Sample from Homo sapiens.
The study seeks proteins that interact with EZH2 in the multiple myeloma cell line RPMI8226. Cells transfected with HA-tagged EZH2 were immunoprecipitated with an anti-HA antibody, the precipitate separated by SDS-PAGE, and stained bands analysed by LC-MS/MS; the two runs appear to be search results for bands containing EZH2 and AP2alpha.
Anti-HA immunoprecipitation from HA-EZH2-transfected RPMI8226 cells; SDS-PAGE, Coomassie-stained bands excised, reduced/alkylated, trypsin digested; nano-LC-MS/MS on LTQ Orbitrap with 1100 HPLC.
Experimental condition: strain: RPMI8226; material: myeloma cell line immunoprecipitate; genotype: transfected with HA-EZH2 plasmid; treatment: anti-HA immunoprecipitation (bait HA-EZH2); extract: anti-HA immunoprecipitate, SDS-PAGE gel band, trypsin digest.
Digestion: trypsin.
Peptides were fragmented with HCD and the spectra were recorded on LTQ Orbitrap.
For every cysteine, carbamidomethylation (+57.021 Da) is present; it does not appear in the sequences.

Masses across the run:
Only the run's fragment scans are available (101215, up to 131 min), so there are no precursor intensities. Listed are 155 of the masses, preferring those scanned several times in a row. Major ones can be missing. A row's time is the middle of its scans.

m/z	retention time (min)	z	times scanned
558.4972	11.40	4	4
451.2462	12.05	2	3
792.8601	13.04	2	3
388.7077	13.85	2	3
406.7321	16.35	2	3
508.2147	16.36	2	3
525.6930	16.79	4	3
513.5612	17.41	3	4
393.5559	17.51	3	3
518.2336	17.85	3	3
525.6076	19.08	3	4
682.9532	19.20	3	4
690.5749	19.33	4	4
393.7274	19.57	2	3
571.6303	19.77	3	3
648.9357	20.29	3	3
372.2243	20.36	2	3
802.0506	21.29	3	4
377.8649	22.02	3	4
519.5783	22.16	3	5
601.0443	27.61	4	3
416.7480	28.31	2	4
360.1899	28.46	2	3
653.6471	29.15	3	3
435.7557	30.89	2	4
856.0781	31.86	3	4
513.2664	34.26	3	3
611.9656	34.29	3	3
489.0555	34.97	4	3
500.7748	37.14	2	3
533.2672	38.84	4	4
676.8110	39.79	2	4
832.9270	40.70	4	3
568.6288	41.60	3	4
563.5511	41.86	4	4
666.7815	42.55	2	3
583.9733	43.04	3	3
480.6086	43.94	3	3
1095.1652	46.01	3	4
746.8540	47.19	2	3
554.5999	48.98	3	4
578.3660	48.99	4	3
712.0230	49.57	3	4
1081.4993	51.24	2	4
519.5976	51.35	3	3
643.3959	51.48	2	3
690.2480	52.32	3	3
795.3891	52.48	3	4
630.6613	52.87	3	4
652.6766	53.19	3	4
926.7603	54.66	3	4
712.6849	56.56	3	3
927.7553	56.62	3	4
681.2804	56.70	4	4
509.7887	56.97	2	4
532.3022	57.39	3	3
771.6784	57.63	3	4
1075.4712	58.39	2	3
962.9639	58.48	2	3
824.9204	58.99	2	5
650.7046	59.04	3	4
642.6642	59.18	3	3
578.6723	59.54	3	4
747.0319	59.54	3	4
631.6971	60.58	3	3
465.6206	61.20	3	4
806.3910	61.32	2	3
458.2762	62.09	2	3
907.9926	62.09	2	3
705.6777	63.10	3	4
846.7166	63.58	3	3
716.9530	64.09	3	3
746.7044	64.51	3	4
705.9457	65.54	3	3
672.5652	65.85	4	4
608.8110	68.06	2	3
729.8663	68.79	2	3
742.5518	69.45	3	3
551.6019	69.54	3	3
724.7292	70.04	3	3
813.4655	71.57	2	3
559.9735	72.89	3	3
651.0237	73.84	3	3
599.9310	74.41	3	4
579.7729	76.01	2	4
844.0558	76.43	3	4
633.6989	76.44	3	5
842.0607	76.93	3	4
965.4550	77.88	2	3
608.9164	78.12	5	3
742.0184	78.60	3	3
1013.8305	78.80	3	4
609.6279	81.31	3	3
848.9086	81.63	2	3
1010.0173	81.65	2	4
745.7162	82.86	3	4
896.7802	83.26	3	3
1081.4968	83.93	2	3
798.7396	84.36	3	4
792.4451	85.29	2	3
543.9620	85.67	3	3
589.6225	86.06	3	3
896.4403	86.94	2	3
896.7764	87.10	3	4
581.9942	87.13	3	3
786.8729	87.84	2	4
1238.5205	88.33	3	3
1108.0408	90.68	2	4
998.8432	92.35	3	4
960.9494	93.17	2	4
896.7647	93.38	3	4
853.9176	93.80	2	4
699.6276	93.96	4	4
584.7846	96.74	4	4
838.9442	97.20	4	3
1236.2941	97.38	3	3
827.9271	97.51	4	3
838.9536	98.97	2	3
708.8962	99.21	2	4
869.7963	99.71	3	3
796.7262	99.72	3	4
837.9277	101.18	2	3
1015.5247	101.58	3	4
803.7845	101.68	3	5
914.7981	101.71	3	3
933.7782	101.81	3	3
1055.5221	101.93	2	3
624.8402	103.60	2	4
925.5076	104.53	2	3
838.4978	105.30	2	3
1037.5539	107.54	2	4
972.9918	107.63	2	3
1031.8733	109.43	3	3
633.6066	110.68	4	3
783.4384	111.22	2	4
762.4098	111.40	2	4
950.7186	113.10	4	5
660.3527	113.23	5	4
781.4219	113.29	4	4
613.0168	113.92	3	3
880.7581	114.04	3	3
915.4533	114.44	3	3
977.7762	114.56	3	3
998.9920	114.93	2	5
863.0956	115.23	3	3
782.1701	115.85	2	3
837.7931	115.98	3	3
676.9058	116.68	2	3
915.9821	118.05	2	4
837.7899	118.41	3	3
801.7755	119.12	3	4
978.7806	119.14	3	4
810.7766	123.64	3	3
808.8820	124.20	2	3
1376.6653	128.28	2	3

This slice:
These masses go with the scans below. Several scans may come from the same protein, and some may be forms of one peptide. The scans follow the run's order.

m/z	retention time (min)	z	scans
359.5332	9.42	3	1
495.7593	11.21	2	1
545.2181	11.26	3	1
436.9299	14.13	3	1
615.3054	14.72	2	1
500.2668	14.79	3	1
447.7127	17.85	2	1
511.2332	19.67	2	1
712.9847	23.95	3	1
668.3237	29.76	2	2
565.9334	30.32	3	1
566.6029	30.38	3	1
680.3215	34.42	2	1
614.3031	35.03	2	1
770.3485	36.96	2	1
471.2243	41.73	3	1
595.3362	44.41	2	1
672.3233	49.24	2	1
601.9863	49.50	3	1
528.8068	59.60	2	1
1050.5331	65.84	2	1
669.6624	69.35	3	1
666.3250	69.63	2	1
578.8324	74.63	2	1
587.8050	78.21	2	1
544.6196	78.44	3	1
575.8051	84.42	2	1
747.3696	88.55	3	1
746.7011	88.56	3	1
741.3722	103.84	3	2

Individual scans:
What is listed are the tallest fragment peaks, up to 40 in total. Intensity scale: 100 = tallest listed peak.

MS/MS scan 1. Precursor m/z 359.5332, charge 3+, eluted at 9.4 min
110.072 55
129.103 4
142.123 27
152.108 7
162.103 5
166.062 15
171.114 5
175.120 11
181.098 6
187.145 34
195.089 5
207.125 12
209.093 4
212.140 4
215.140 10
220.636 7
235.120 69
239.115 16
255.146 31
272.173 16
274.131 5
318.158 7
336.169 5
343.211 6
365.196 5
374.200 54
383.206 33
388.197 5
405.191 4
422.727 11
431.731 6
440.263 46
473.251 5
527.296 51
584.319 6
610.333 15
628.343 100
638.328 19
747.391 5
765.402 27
Peaks accounted for:
m/z 628.34: y6
m/z 235.12: PH internal
m/z 110.07: H immonium
m/z 374.20: y7-18^2
m/z 527.30: y5
m/z 440.26: y4
m/z 187.15: a2
m/z 383.21: y7^2
m/z 255.15: y2-17
m/z 765.40: y7
m/z 272.17: y2
m/z 239.12: HT internal
m/z 610.33: y6-18
m/z 207.13: PH-28 internal
m/z 422.73: y8-18^2
m/z 175.12: y1
m/z 215.14: b2
m/z 318.16: TPH-18 internal
m/z 220.64: y4^2
m/z 431.73: y8^2
m/z 343.21: y3
m/z 747.39: y7-18
m/z 336.17: TPH internal
m/z 473.25: y9-18^2
Match: ITPHTSPAPR, 99%
Source protein: PAN2-PAN3 deadenylation complex subunit PAN3 (PAN3, Q58A45)

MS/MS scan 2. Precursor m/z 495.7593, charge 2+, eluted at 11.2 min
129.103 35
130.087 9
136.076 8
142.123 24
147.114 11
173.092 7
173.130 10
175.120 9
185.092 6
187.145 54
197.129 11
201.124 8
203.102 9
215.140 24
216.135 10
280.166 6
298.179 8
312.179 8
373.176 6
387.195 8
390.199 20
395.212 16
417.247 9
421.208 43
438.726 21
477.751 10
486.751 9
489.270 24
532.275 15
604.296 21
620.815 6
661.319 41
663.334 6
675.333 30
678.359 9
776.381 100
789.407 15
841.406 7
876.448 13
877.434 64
Peaks accounted for:
m/z 776.38: y7
m/z 877.43: y8
m/z 187.15: a2
m/z 129.10: y1-18
m/z 675.33: y6
m/z 489.27: y4
m/z 215.14: b2
m/z 604.30: y5
m/z 390.20: y3
m/z 147.11: y1
m/z 197.13: b2-18
m/z 130.09: y1-17
m/z 486.75: parent-18^2
m/z 203.10: TT internal
m/z 298.18: b3-18
m/z 173.09: TA internal
m/z 373.18: y3-17
m/z 185.09: TT-18 internal
Match: ITTADVNEK, 99%
Source protein: NF-X1-type zinc finger protein NFXL1 (NFXL1, Q6ZNB6)

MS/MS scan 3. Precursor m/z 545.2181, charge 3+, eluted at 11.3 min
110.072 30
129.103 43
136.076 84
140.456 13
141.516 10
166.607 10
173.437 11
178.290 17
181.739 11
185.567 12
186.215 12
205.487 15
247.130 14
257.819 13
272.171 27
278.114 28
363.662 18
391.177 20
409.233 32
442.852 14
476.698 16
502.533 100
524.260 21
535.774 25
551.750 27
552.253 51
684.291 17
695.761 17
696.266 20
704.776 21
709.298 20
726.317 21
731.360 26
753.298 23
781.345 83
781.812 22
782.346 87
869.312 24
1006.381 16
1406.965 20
Peaks accounted for:
m/z 502.53: y12^3
m/z 129.10: y1-18
m/z 110.07: H immonium
m/z 869.31: y7
m/z 753.30: y12^2
m/z 781.81: y13^2
m/z 704.78: y11^2
m/z 696.27: y11-17^2
m/z 709.30: y6
m/z 695.76: y11-18^2
m/z 1006.38: y8
Match: AGPECLHCEEGCSK, 90%
Source protein: NF-X1-type zinc finger protein NFXL1 (NFXL1, Q6ZNB6)
Looks chimeric with: KDGSSNHVYNYQPCDHPR (4+), giving y3 409.23, y4 524.26, y5 684.29, y6 781.35

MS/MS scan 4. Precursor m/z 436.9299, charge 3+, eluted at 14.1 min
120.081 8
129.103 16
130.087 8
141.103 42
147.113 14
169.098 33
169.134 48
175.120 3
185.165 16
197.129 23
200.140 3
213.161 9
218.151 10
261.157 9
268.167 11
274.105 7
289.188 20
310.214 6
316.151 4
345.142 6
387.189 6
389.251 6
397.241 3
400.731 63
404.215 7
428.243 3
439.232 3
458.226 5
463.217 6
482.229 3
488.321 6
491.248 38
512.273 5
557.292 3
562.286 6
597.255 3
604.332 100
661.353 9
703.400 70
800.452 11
Peaks accounted for:
m/z 488.32: y4
m/z 389.25: y3
m/z 175.12: y1
Match: KIQHSNIVTLR, 90%
Source protein: PAN2-PAN3 deadenylation complex subunit PAN3 (PAN3, Q58A45)

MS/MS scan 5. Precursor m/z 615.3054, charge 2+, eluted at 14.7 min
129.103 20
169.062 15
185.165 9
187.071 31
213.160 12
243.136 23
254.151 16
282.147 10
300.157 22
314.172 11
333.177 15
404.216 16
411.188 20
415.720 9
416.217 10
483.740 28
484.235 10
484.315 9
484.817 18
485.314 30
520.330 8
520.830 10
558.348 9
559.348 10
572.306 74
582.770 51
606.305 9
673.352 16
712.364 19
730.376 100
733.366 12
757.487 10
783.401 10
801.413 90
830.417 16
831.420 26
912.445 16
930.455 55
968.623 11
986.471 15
Peaks accounted for:
m/z 730.38: y8
m/z 801.41: y9
m/z 572.31: y6
m/z 930.46: y10
m/z 187.07: b2
m/z 243.14: LE internal
m/z 300.16: b3
m/z 129.10: y1-18
m/z 411.19: b4-18
m/z 712.36: y8-18
m/z 404.22: y4
m/z 673.35: y7
m/z 912.45: y10-18
m/z 333.18: y3
m/z 169.06: b2-18
m/z 314.17: LEA internal
m/z 783.40: y9-18
m/z 282.15: b3-18
m/z 606.31: parent-18^2
Match: EGLEAGTPAAGEK, 99%
Source protein: Mediator of RNA polymerase II transcription subunit 24 (MED24, O75448)

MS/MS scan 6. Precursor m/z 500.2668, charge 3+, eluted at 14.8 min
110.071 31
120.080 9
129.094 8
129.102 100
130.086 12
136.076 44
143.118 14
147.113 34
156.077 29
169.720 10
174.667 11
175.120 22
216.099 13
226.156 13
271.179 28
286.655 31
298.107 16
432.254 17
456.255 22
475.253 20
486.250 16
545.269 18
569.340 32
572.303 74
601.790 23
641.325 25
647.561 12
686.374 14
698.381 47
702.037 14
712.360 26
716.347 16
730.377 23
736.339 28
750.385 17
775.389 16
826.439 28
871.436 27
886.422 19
Against scan 5, the neutral mass is about 269.18 Da heavier. Shared peaks include scan 5's y6 and y8. Moved by the same mass: that scan's b2 to 456.26 (b4 here), b3 to 569.34 (b5 here).
Peaks accounted for:
m/z 129.10: y1-18
m/z 572.30: y6
m/z 698.38: b6
m/z 147.11: y1
m/z 569.34: b5
m/z 286.66: y6^2
m/z 826.44: b8
m/z 712.36: y8-18
m/z 730.38: y8
m/z 456.26: b4
m/z 475.25: y5
m/z 130.09: y1-17
Match: LREGLEAGTPAAGEK, 99%
Source protein: Mediator of RNA polymerase II transcription subunit 24 (MED24, O75448)

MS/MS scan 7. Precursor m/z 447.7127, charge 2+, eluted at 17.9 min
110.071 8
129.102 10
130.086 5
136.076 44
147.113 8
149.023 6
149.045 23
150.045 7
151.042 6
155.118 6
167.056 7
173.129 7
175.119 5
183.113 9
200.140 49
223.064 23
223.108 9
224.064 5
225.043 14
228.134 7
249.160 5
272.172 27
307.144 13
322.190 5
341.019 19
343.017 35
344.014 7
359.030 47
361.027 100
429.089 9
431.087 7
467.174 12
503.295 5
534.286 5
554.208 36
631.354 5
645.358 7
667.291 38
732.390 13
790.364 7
Peaks accounted for:
m/z 200.14: a2
m/z 667.29: y5
m/z 554.21: y4
m/z 307.14: y2
m/z 467.17: y3
m/z 129.10: y1-18
m/z 147.11: y1
m/z 228.13: b2
m/z 130.09: y1-17
Match: NLLSCCK, 99%
Source protein: NF-X1-type zinc finger protein NFXL1 (NFXL1, Q6ZNB6) (or a close relative)

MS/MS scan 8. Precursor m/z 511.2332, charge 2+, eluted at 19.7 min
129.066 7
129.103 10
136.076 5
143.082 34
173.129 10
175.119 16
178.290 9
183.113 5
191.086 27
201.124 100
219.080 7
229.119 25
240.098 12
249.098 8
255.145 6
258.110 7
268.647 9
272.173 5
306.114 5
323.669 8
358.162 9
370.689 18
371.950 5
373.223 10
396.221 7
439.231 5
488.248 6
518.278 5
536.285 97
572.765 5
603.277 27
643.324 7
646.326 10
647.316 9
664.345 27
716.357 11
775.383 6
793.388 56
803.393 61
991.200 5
Peaks accounted for:
m/z 803.39: y7
m/z 191.09: a2
m/z 603.28: y5
m/z 175.12: y1
m/z 716.36: y6
m/z 373.22: y3
m/z 219.08: b2
m/z 488.25: y4
m/z 255.15: y2-17
m/z 306.11: b3
m/z 272.17: y2
Match: SMSIDDTPR, 99%
Source protein: Dedicator of cytokinesis protein 7 (DOCK7, Q96N67)

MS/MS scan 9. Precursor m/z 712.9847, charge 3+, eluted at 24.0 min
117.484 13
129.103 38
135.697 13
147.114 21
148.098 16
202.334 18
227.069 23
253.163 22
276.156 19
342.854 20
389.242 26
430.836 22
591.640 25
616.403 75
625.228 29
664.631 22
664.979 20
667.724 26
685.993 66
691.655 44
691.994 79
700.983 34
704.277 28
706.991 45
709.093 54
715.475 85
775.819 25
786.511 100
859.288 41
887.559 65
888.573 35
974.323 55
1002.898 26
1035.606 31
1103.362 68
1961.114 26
Peaks accounted for:
m/z 786.51: y7
m/z 715.48: y6
m/z 691.99: parent-64^3+i
m/z 616.40: y5
m/z 1103.36: b9
m/z 887.56: y8
m/z 974.32: b8
m/z 706.99: parent-18^3
m/z 691.66: parent-64^3
m/z 859.29: b7
m/z 129.10: y1-18
m/z 625.23: b5
m/z 389.24: y3
m/z 667.72: b11-17^2
m/z 227.07: b2-18
m/z 147.11: y1
m/z 276.16: y2
Match: [+42.0106]-SDQDHSM[+15.9949]DEM[+15.9949]TAVVKIEK, 99%
Source protein: Transcription factor Sp1 (SP1, P08047)

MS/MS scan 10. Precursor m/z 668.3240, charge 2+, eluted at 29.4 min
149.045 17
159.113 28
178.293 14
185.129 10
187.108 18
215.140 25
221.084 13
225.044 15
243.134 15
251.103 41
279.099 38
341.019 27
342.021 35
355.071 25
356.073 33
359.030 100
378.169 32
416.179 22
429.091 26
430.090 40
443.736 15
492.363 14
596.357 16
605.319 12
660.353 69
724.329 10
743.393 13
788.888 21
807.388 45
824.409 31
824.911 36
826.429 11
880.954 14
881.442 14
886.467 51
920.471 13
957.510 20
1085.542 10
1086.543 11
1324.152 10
Peaks accounted for:
m/z 660.35: y6
m/z 807.39: y7
m/z 159.11: a2
m/z 416.18: b4
m/z 187.11: b2
m/z 596.36: y6-64
m/z 743.39: y7-64
m/z 920.47: y8
m/z 1086.54: y10-64+i
m/z 1085.54: y10-64
Match: SVNDIM[+15.9949]PM[+15.9949]IGAR, 90%
Source protein: PAN2-PAN3 deadenylation complex subunit PAN3 (PAN3, Q58A45)

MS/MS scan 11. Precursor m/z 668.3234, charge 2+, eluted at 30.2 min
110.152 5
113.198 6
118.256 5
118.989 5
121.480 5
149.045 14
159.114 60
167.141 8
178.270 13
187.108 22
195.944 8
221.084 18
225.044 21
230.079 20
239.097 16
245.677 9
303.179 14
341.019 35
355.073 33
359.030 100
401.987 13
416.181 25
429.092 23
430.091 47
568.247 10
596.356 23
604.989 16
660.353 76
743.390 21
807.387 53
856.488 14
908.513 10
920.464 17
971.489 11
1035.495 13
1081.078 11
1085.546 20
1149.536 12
Same precursor as scan 10. Shared peaks include scan 10's b2, b4, y6, y7 and y8.
Peaks accounted for:
m/z 660.35: y6
m/z 159.11: a2
m/z 807.39: y7
m/z 416.18: b4
m/z 596.36: y6-64
m/z 187.11: b2
m/z 743.39: y7-64
m/z 1085.55: y10-64
m/z 920.46: y8
m/z 303.18: y3
m/z 1035.50: y9
m/z 1149.54: y10
Match: SVNDIM[+15.9949]PM[+15.9949]IGAR, 99%
Source protein: PAN2-PAN3 deadenylation complex subunit PAN3 (PAN3, Q58A45)

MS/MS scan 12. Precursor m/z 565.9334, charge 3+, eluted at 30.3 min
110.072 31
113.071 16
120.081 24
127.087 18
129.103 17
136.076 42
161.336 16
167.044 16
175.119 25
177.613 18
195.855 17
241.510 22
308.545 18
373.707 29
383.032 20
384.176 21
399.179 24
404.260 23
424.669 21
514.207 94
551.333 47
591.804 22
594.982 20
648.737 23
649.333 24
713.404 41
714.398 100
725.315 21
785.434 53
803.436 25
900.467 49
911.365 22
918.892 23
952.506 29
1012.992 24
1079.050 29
Peaks accounted for:
m/z 714.40: y5
m/z 514.21: b4
m/z 785.43: y6
m/z 900.47: y7
m/z 551.33: y4
m/z 136.08: Y immonium
m/z 110.07: H immonium
m/z 175.12: y1
m/z 120.08: F immonium
m/z 399.18: b3
m/z 404.26: y3
m/z 591.80: y10^2
m/z 911.37: b8
m/z 725.32: b6
Match: HFNDPNADAYFTKR, 99%
Source protein: PAN2-PAN3 deadenylation complex subunit PAN3 (PAN3, Q58A45)

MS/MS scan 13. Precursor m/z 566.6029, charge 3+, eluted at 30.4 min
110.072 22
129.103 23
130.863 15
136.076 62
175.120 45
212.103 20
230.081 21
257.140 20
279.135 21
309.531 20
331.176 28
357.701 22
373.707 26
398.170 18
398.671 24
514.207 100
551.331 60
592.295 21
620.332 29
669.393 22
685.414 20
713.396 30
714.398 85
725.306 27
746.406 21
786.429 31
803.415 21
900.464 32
Peaks accounted for:
m/z 514.21: b4
m/z 714.40: y5
m/z 136.08: Y immonium
m/z 551.33: y4
m/z 175.12: y1
m/z 900.46: y7
m/z 725.31: b6
m/z 398.67: b7^2
m/z 110.07: H immonium
m/z 357.70: y5^2
m/z 257.14: a2
m/z 212.10: PN internal
m/z 398.17: DPNA internal
Match: HFNDPNADAYFTKR as its M+2 isotope, 90%
Source protein: PAN2-PAN3 deadenylation complex subunit PAN3 (PAN3, Q58A45)

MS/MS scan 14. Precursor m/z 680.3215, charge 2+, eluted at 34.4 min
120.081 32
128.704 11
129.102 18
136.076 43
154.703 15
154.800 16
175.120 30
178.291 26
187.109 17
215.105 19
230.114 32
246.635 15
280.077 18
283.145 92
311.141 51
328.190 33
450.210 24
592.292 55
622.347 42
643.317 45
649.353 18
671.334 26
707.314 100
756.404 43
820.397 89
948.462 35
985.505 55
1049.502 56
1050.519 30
Peaks accounted for:
m/z 707.31: y6
m/z 283.15: a2
m/z 820.40: y7
m/z 1049.50: y9
m/z 985.51: y9-64
m/z 592.29: y5
m/z 311.14: b2
m/z 643.32: y6-64
m/z 136.08: Y immonium
m/z 756.40: y7-64
m/z 948.46: y8
m/z 230.11: TQ internal
m/z 120.08: F immonium
m/z 175.12: y1
m/z 450.21: y3
Match: FYTQLDAAQM[+15.9949]R, 99%
Source protein: PAN2-PAN3 deadenylation complex subunit PAN3 (PAN3, Q58A45)

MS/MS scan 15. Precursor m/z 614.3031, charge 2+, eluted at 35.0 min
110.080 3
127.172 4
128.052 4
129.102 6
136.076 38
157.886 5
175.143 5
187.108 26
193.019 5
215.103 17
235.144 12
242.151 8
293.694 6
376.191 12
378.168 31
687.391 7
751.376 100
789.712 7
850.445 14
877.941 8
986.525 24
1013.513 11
Peaks accounted for:
m/z 751.38: y6
m/z 136.08: Y immonium
m/z 378.17: b3
m/z 187.11: a2
m/z 215.10: b2
m/z 850.45: y7
m/z 376.19: y6^2
m/z 1013.51: y8
Match: DVYVPNTTYR, 90%
Source protein: Dedicator of cytokinesis protein 7 (DOCK7, Q96N67)

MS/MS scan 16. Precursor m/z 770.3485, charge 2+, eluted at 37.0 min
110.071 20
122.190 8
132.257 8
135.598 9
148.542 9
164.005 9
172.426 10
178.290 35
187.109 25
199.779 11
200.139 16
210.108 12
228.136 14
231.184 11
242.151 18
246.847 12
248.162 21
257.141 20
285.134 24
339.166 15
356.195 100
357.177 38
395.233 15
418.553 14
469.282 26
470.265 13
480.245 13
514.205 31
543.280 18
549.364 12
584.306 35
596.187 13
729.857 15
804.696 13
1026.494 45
Relative to scan 12, this peptide measures about 156.10 Da lighter. The peaks in common include that scan's b4. Moved by the same mass: scan 12's y3 to 248.16 (y2 here), y4 to 395.23 (y3 here).
Peaks accounted for:
m/z 1026.49: y9
m/z 514.21: b4
m/z 285.13: b2
m/z 248.16: y2
m/z 110.07: H immonium
m/z 257.14: a2
m/z 395.23: y3
Match: HFNDPNADAYFTK, 90%
Source protein: PAN2-PAN3 deadenylation complex subunit PAN3 (PAN3, Q58A45)

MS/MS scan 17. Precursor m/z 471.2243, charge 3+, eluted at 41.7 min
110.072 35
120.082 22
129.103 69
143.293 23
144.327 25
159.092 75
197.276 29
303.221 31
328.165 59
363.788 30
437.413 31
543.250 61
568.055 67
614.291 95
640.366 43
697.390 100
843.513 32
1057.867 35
Peaks accounted for: none
Match: no reliable match

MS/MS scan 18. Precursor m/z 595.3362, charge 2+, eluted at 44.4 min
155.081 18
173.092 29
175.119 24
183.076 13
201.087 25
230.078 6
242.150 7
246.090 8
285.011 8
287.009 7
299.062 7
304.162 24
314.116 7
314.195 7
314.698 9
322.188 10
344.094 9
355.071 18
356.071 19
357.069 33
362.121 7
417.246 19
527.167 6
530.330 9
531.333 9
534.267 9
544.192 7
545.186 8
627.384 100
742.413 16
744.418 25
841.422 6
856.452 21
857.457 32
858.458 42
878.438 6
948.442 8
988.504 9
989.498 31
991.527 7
Peaks accounted for:
m/z 304.16: y2
m/z 175.12: y1
m/z 417.25: y3
m/z 530.33: y4
m/z 991.53: y8
m/z 878.44: y7
Match: VVIM[+15.9949]NSILER, 90%
Source protein: Mediator of RNA polymerase II transcription subunit 24 (MED24, O75448)

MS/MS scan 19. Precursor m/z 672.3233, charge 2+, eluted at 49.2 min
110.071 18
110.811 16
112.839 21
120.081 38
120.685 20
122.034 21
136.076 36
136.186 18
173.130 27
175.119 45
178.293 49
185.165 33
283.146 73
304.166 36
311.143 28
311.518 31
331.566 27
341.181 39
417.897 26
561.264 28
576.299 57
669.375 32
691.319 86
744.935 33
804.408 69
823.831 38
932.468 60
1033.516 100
Compared with scan 14, this peptide measures about 16.00 Da lighter. Recurring here: scan 14's b2 and y1. Moved by the same mass: scan 14's y5 to 576.30, y6 to 691.32, y7 to 804.41, y8 to 932.47, y9 to 1033.52.
Peaks accounted for:
m/z 1033.52: y9
m/z 691.32: y6
m/z 283.15: a2
m/z 804.41: y7
m/z 932.47: y8
m/z 576.30: y5
m/z 175.12: y1
m/z 120.08: F immonium
m/z 136.08: Y immonium
m/z 311.14: b2
Match: FYTQLDAAQMR, 99%
Source protein: PAN2-PAN3 deadenylation complex subunit PAN3 (PAN3, Q58A45)

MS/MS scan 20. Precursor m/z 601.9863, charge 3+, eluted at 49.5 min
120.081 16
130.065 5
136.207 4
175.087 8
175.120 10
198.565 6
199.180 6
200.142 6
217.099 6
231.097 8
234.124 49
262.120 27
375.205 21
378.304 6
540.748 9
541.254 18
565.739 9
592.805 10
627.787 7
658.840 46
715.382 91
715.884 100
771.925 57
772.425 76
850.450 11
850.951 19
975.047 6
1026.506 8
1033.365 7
Peaks accounted for:
m/z 715.88: y13^2+i
m/z 715.38: y13^2
m/z 772.43: y14^2+i
m/z 771.93: y14^2
m/z 234.12: a2
m/z 658.84: y12^2
m/z 262.12: b2
m/z 375.21: b3
m/z 120.08: F immonium
m/z 175.12: y1
Match: NFILDQTNVSAAAQRR, 90%
Source protein: Heterogeneous nuclear ribonucleoprotein U (HNRNPU, Q00839)

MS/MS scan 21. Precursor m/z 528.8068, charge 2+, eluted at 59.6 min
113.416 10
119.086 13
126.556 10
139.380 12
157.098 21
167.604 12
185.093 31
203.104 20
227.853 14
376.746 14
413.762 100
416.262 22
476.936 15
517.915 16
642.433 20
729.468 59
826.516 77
Peaks accounted for:
m/z 413.76: y7^2
m/z 826.52: y7
m/z 729.47: y6
m/z 185.09: PS internal
m/z 416.26: y3
m/z 157.10: PS-28 internal
m/z 203.10: a2
m/z 642.43: y5
Match: ETPSLLQLR, 99%
Source protein: Paladin (PALD1, Q9ULE6)

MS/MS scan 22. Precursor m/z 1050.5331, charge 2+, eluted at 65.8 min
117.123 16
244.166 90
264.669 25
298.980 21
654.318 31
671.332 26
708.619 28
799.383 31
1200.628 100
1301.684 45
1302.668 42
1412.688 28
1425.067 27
Peaks accounted for:
m/z 1200.63: y11
m/z 244.17: y2
m/z 1301.68: y12
m/z 799.38: b7
m/z 654.32: b6-17
m/z 1412.69: y13-17
m/z 671.33: b6
Match: VTENNLQTPNPTASEFIPK, 60%
Source protein: PAN2-PAN3 deadenylation complex subunit PAN3 (PAN3, Q58A45), if the peptide is right

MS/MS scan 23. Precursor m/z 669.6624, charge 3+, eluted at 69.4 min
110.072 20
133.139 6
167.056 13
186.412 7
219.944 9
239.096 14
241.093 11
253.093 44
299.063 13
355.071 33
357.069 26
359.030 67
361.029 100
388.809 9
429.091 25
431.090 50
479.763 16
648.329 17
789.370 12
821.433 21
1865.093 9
Peaks accounted for:
m/z 253.09: b2
m/z 821.43: y7
m/z 110.07: H immonium
m/z 648.33: parent-64^3
m/z 479.76: y8^2
m/z 789.37: b6
Match: DHLM[+15.9949]LYPYHLSDIM[+15.9949]VK, 90%
Source protein: Protein FAM91A1 (FAM91A1, Q658Y4)

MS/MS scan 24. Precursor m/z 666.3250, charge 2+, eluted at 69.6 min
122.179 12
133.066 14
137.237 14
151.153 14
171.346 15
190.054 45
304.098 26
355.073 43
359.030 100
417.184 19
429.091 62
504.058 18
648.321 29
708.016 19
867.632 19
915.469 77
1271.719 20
Peaks accounted for:
m/z 915.47: y7
m/z 190.05: b1
m/z 304.10: b2
m/z 417.18: b3
Match: [+42.0106]-M[+15.9949]NIDVEFHIR, 90%
Source protein: Protein FAM91A1 (FAM91A1, Q658Y4)

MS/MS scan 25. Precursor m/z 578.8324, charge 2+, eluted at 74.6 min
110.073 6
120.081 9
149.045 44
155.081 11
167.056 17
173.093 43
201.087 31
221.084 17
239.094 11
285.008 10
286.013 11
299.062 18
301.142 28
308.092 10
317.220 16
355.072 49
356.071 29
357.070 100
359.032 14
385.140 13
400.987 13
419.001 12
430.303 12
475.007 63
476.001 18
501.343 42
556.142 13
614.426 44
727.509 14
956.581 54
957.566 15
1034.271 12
Peaks accounted for:
m/z 956.58: y9
m/z 614.43: y6
m/z 173.09: a2
m/z 501.34: y5
m/z 201.09: b2
m/z 317.22: y3
m/z 727.51: y7
m/z 430.30: y4
Match: AEDNLLALGLK, 99%
Source protein: Isoform 2 of YY1-associated protein 1 (YY1AP1, Q9H869-2) (or a close relative)

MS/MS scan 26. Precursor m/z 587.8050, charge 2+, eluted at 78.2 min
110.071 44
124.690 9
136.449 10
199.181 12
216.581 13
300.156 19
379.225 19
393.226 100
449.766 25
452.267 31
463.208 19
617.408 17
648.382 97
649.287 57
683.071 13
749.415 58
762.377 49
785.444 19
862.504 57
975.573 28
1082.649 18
Peaks accounted for:
m/z 649.29: y4
m/z 762.38: y5
m/z 300.16: b3
m/z 463.21: y3
Match: EGLLLWCQR, 90%
Source protein: Alpha-actinin-4 (ACTN4, O43707) (or a close relative)

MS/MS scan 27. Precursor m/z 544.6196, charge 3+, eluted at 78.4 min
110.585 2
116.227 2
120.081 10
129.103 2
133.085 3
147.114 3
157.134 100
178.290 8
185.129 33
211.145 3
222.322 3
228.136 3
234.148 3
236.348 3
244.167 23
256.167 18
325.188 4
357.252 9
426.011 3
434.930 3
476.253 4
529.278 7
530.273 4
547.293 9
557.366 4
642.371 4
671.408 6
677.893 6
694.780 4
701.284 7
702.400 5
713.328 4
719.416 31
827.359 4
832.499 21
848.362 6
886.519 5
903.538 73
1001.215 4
Peaks accounted for:
m/z 120.08: F immonium
m/z 701.28: b6
m/z 671.41: y6
m/z 848.36: b7
m/z 557.37: y5
m/z 147.11: y1
m/z 234.15: y2
m/z 129.10: y1-18
Match: HFEGTEFLNPLISK, 90%
Source protein: Isoform 2 of YY1-associated protein 1 (YY1AP1, Q9H869-2) (or a close relative)

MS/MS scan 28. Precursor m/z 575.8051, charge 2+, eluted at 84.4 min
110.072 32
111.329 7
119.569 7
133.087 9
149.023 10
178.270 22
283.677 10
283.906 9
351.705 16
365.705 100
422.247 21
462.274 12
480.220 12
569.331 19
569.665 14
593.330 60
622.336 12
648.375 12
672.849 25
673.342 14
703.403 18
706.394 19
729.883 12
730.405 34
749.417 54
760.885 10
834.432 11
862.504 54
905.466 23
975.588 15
Peaks accounted for: none
Match: no peptide assigned

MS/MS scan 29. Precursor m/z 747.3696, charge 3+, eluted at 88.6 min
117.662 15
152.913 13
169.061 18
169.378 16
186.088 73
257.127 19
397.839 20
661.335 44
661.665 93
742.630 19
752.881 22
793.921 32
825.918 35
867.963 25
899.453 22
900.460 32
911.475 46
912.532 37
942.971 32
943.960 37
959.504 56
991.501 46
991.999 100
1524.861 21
Peaks accounted for:
m/z 992.00: y16^2+i
m/z 661.67: y16^3+i
m/z 186.09: b2
m/z 959.50: y16-64^2
m/z 991.50: y16^2
m/z 661.34: y16^3
m/z 825.92: y13^2
m/z 793.92: y13-64^2
m/z 942.97: y15^2
m/z 899.45: y14^2
m/z 257.13: b3
m/z 169.06: b2-17
Match: ANAPSFFM[+15.9949]ADELRQELINR as its M+2 isotope, 90%
Source protein: PAN2-PAN3 deadenylation complex subunit PAN3 (PAN3, Q58A45)

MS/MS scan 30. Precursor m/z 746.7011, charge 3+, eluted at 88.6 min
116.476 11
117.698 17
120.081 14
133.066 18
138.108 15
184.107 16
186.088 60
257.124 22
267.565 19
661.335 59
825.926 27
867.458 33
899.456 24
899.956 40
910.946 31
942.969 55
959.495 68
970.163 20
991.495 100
Peaks accounted for:
m/z 991.50: y16^2
m/z 959.50: y16-64^2
m/z 186.09: b2
m/z 661.34: y16^3
m/z 942.97: y15^2
m/z 899.96: y14^2+i
m/z 867.46: y14-64^2
m/z 825.93: y13^2
m/z 899.46: y14^2
m/z 257.12: b3
m/z 120.08: F immonium
Match: ANAPSFFM[+15.9949]ADELRQELINR, 90%
Source protein: PAN2-PAN3 deadenylation complex subunit PAN3 (PAN3, Q58A45)

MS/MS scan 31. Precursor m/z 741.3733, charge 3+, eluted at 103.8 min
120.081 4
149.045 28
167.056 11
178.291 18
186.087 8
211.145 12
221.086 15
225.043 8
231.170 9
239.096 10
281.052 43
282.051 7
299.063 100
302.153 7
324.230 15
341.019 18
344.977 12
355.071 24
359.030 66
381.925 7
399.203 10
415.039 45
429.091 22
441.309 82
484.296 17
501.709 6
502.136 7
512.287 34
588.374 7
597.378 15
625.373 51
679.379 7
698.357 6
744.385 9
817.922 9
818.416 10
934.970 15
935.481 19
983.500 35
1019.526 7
Against scan 30, the neutral mass is about 15.98 Da lighter. Shared peaks include that scan's b2. Shifted by that mass, divided by the ion's charge: that scan's y13^2 to 817.92, y15^2 to 934.97, y16^2 to 983.50.
Peaks accounted for:
m/z 983.50: y16^2
m/z 934.97: y15^2
m/z 818.42: y13^2+i
m/z 744.39: y12^2
m/z 817.92: y13^2
m/z 186.09: b2
m/z 120.08: F immonium
Match: ANAPSFFMADELRQELINR, 90%
Source protein: PAN2-PAN3 deadenylation complex subunit PAN3 (PAN3, Q58A45)

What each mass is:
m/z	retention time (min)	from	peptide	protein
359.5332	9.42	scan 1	ITPHTSPAPR	PAN3
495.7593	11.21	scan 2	ITTADVNEK	NFXL1
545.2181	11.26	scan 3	AGPECLHCEEGCSK	NFXL1
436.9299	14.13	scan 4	KIQHSNIVTLR	PAN3
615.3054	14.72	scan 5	EGLEAGTPAAGEK	MED24
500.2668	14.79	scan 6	LREGLEAGTPAAGEK	MED24
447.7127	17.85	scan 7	NLLSCCK	NFXL1 (or a close relative)
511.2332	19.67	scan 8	SMSIDDTPR	DOCK7
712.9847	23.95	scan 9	[+42.0106]-SDQDHSM[+15.9949]DEM[+15.9949]TAVVKIEK	SP1
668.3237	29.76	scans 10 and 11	SVNDIM[+15.9949]PM[+15.9949]IGAR	PAN3
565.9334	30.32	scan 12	HFNDPNADAYFTKR	PAN3
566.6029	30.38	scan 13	HFNDPNADAYFTKR as its M+2 isotope	PAN3
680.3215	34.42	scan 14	FYTQLDAAQM[+15.9949]R	PAN3
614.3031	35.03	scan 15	DVYVPNTTYR	DOCK7
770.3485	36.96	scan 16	HFNDPNADAYFTK	PAN3
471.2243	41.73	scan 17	unknown	-
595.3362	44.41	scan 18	VVIM[+15.9949]NSILER	MED24
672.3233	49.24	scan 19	FYTQLDAAQMR	PAN3
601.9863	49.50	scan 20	NFILDQTNVSAAAQRR	HNRNPU
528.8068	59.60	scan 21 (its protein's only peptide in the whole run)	ETPSLLQLR	PALD1 (rests on one peptide)
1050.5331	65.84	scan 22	VTENNLQTPNPTASEFIPK (uncertain)	PAN3, if the peptide is right
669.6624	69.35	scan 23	DHLM[+15.9949]LYPYHLSDIM[+15.9949]VK	FAM91A1
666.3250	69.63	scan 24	[+42.0106]-M[+15.9949]NIDVEFHIR	FAM91A1
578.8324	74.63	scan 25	AEDNLLALGLK	YY1AP1 (or a close relative)
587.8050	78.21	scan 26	EGLLLWCQR	ACTN4 (or a close relative)
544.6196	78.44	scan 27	HFEGTEFLNPLISK	YY1AP1 (or a close relative)
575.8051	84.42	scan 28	unknown	-
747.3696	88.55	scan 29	ANAPSFFM[+15.9949]ADELRQELINR as its M+2 isotope	PAN3
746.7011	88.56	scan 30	ANAPSFFM[+15.9949]ADELRQELINR	PAN3
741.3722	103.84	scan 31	ANAPSFFMADELRQELINR	PAN3

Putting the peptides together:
- Scans 1, 4, 10, 11, 12, 13, 14, 16, 19, 29, 30 and 31: 7 peptides of PAN2-PAN3 deadenylation complex subunit PAN3 (PAN3, Q58A45). These scans cover residues 349-358, 438-456, 542-552, 582-595 and 741-763 of its 887 residues. Scan 22 may belong here too.
- Scans 2, 3 and 7: 3 peptides of NF-X1-type zinc finger protein NFXL1 (NFXL1, Q6ZNB6). These scans cover residues 694-707 and 751-766 of its 911 residues. 1 of the peptides could also come from a close relative.
- Scans 5, 6 and 18: 3 peptides of Mediator of RNA polymerase II transcription subunit 24 (MED24, O75448). These scans cover residues 142-156 and 663-672 of its 989 residues.
- Scans 8 and 15: 2 peptides of Dedicator of cytokinesis protein 7 (DOCK7, Q96N67). These scans cover residues 180-188 and 552-561 of its 2140 residues.
- Scans 23 and 24: 2 peptides of Protein FAM91A1 (FAM91A1, Q658Y4). These scans cover residues 1-10 and 73-88 of its 838 residues.
- Scans 25 and 27: 2 peptides of Isoform 2 of YY1-associated protein 1 (YY1AP1, Q9H869-2). These scans cover residues 240-264 of its 750 residues. Each could also come from a close relative.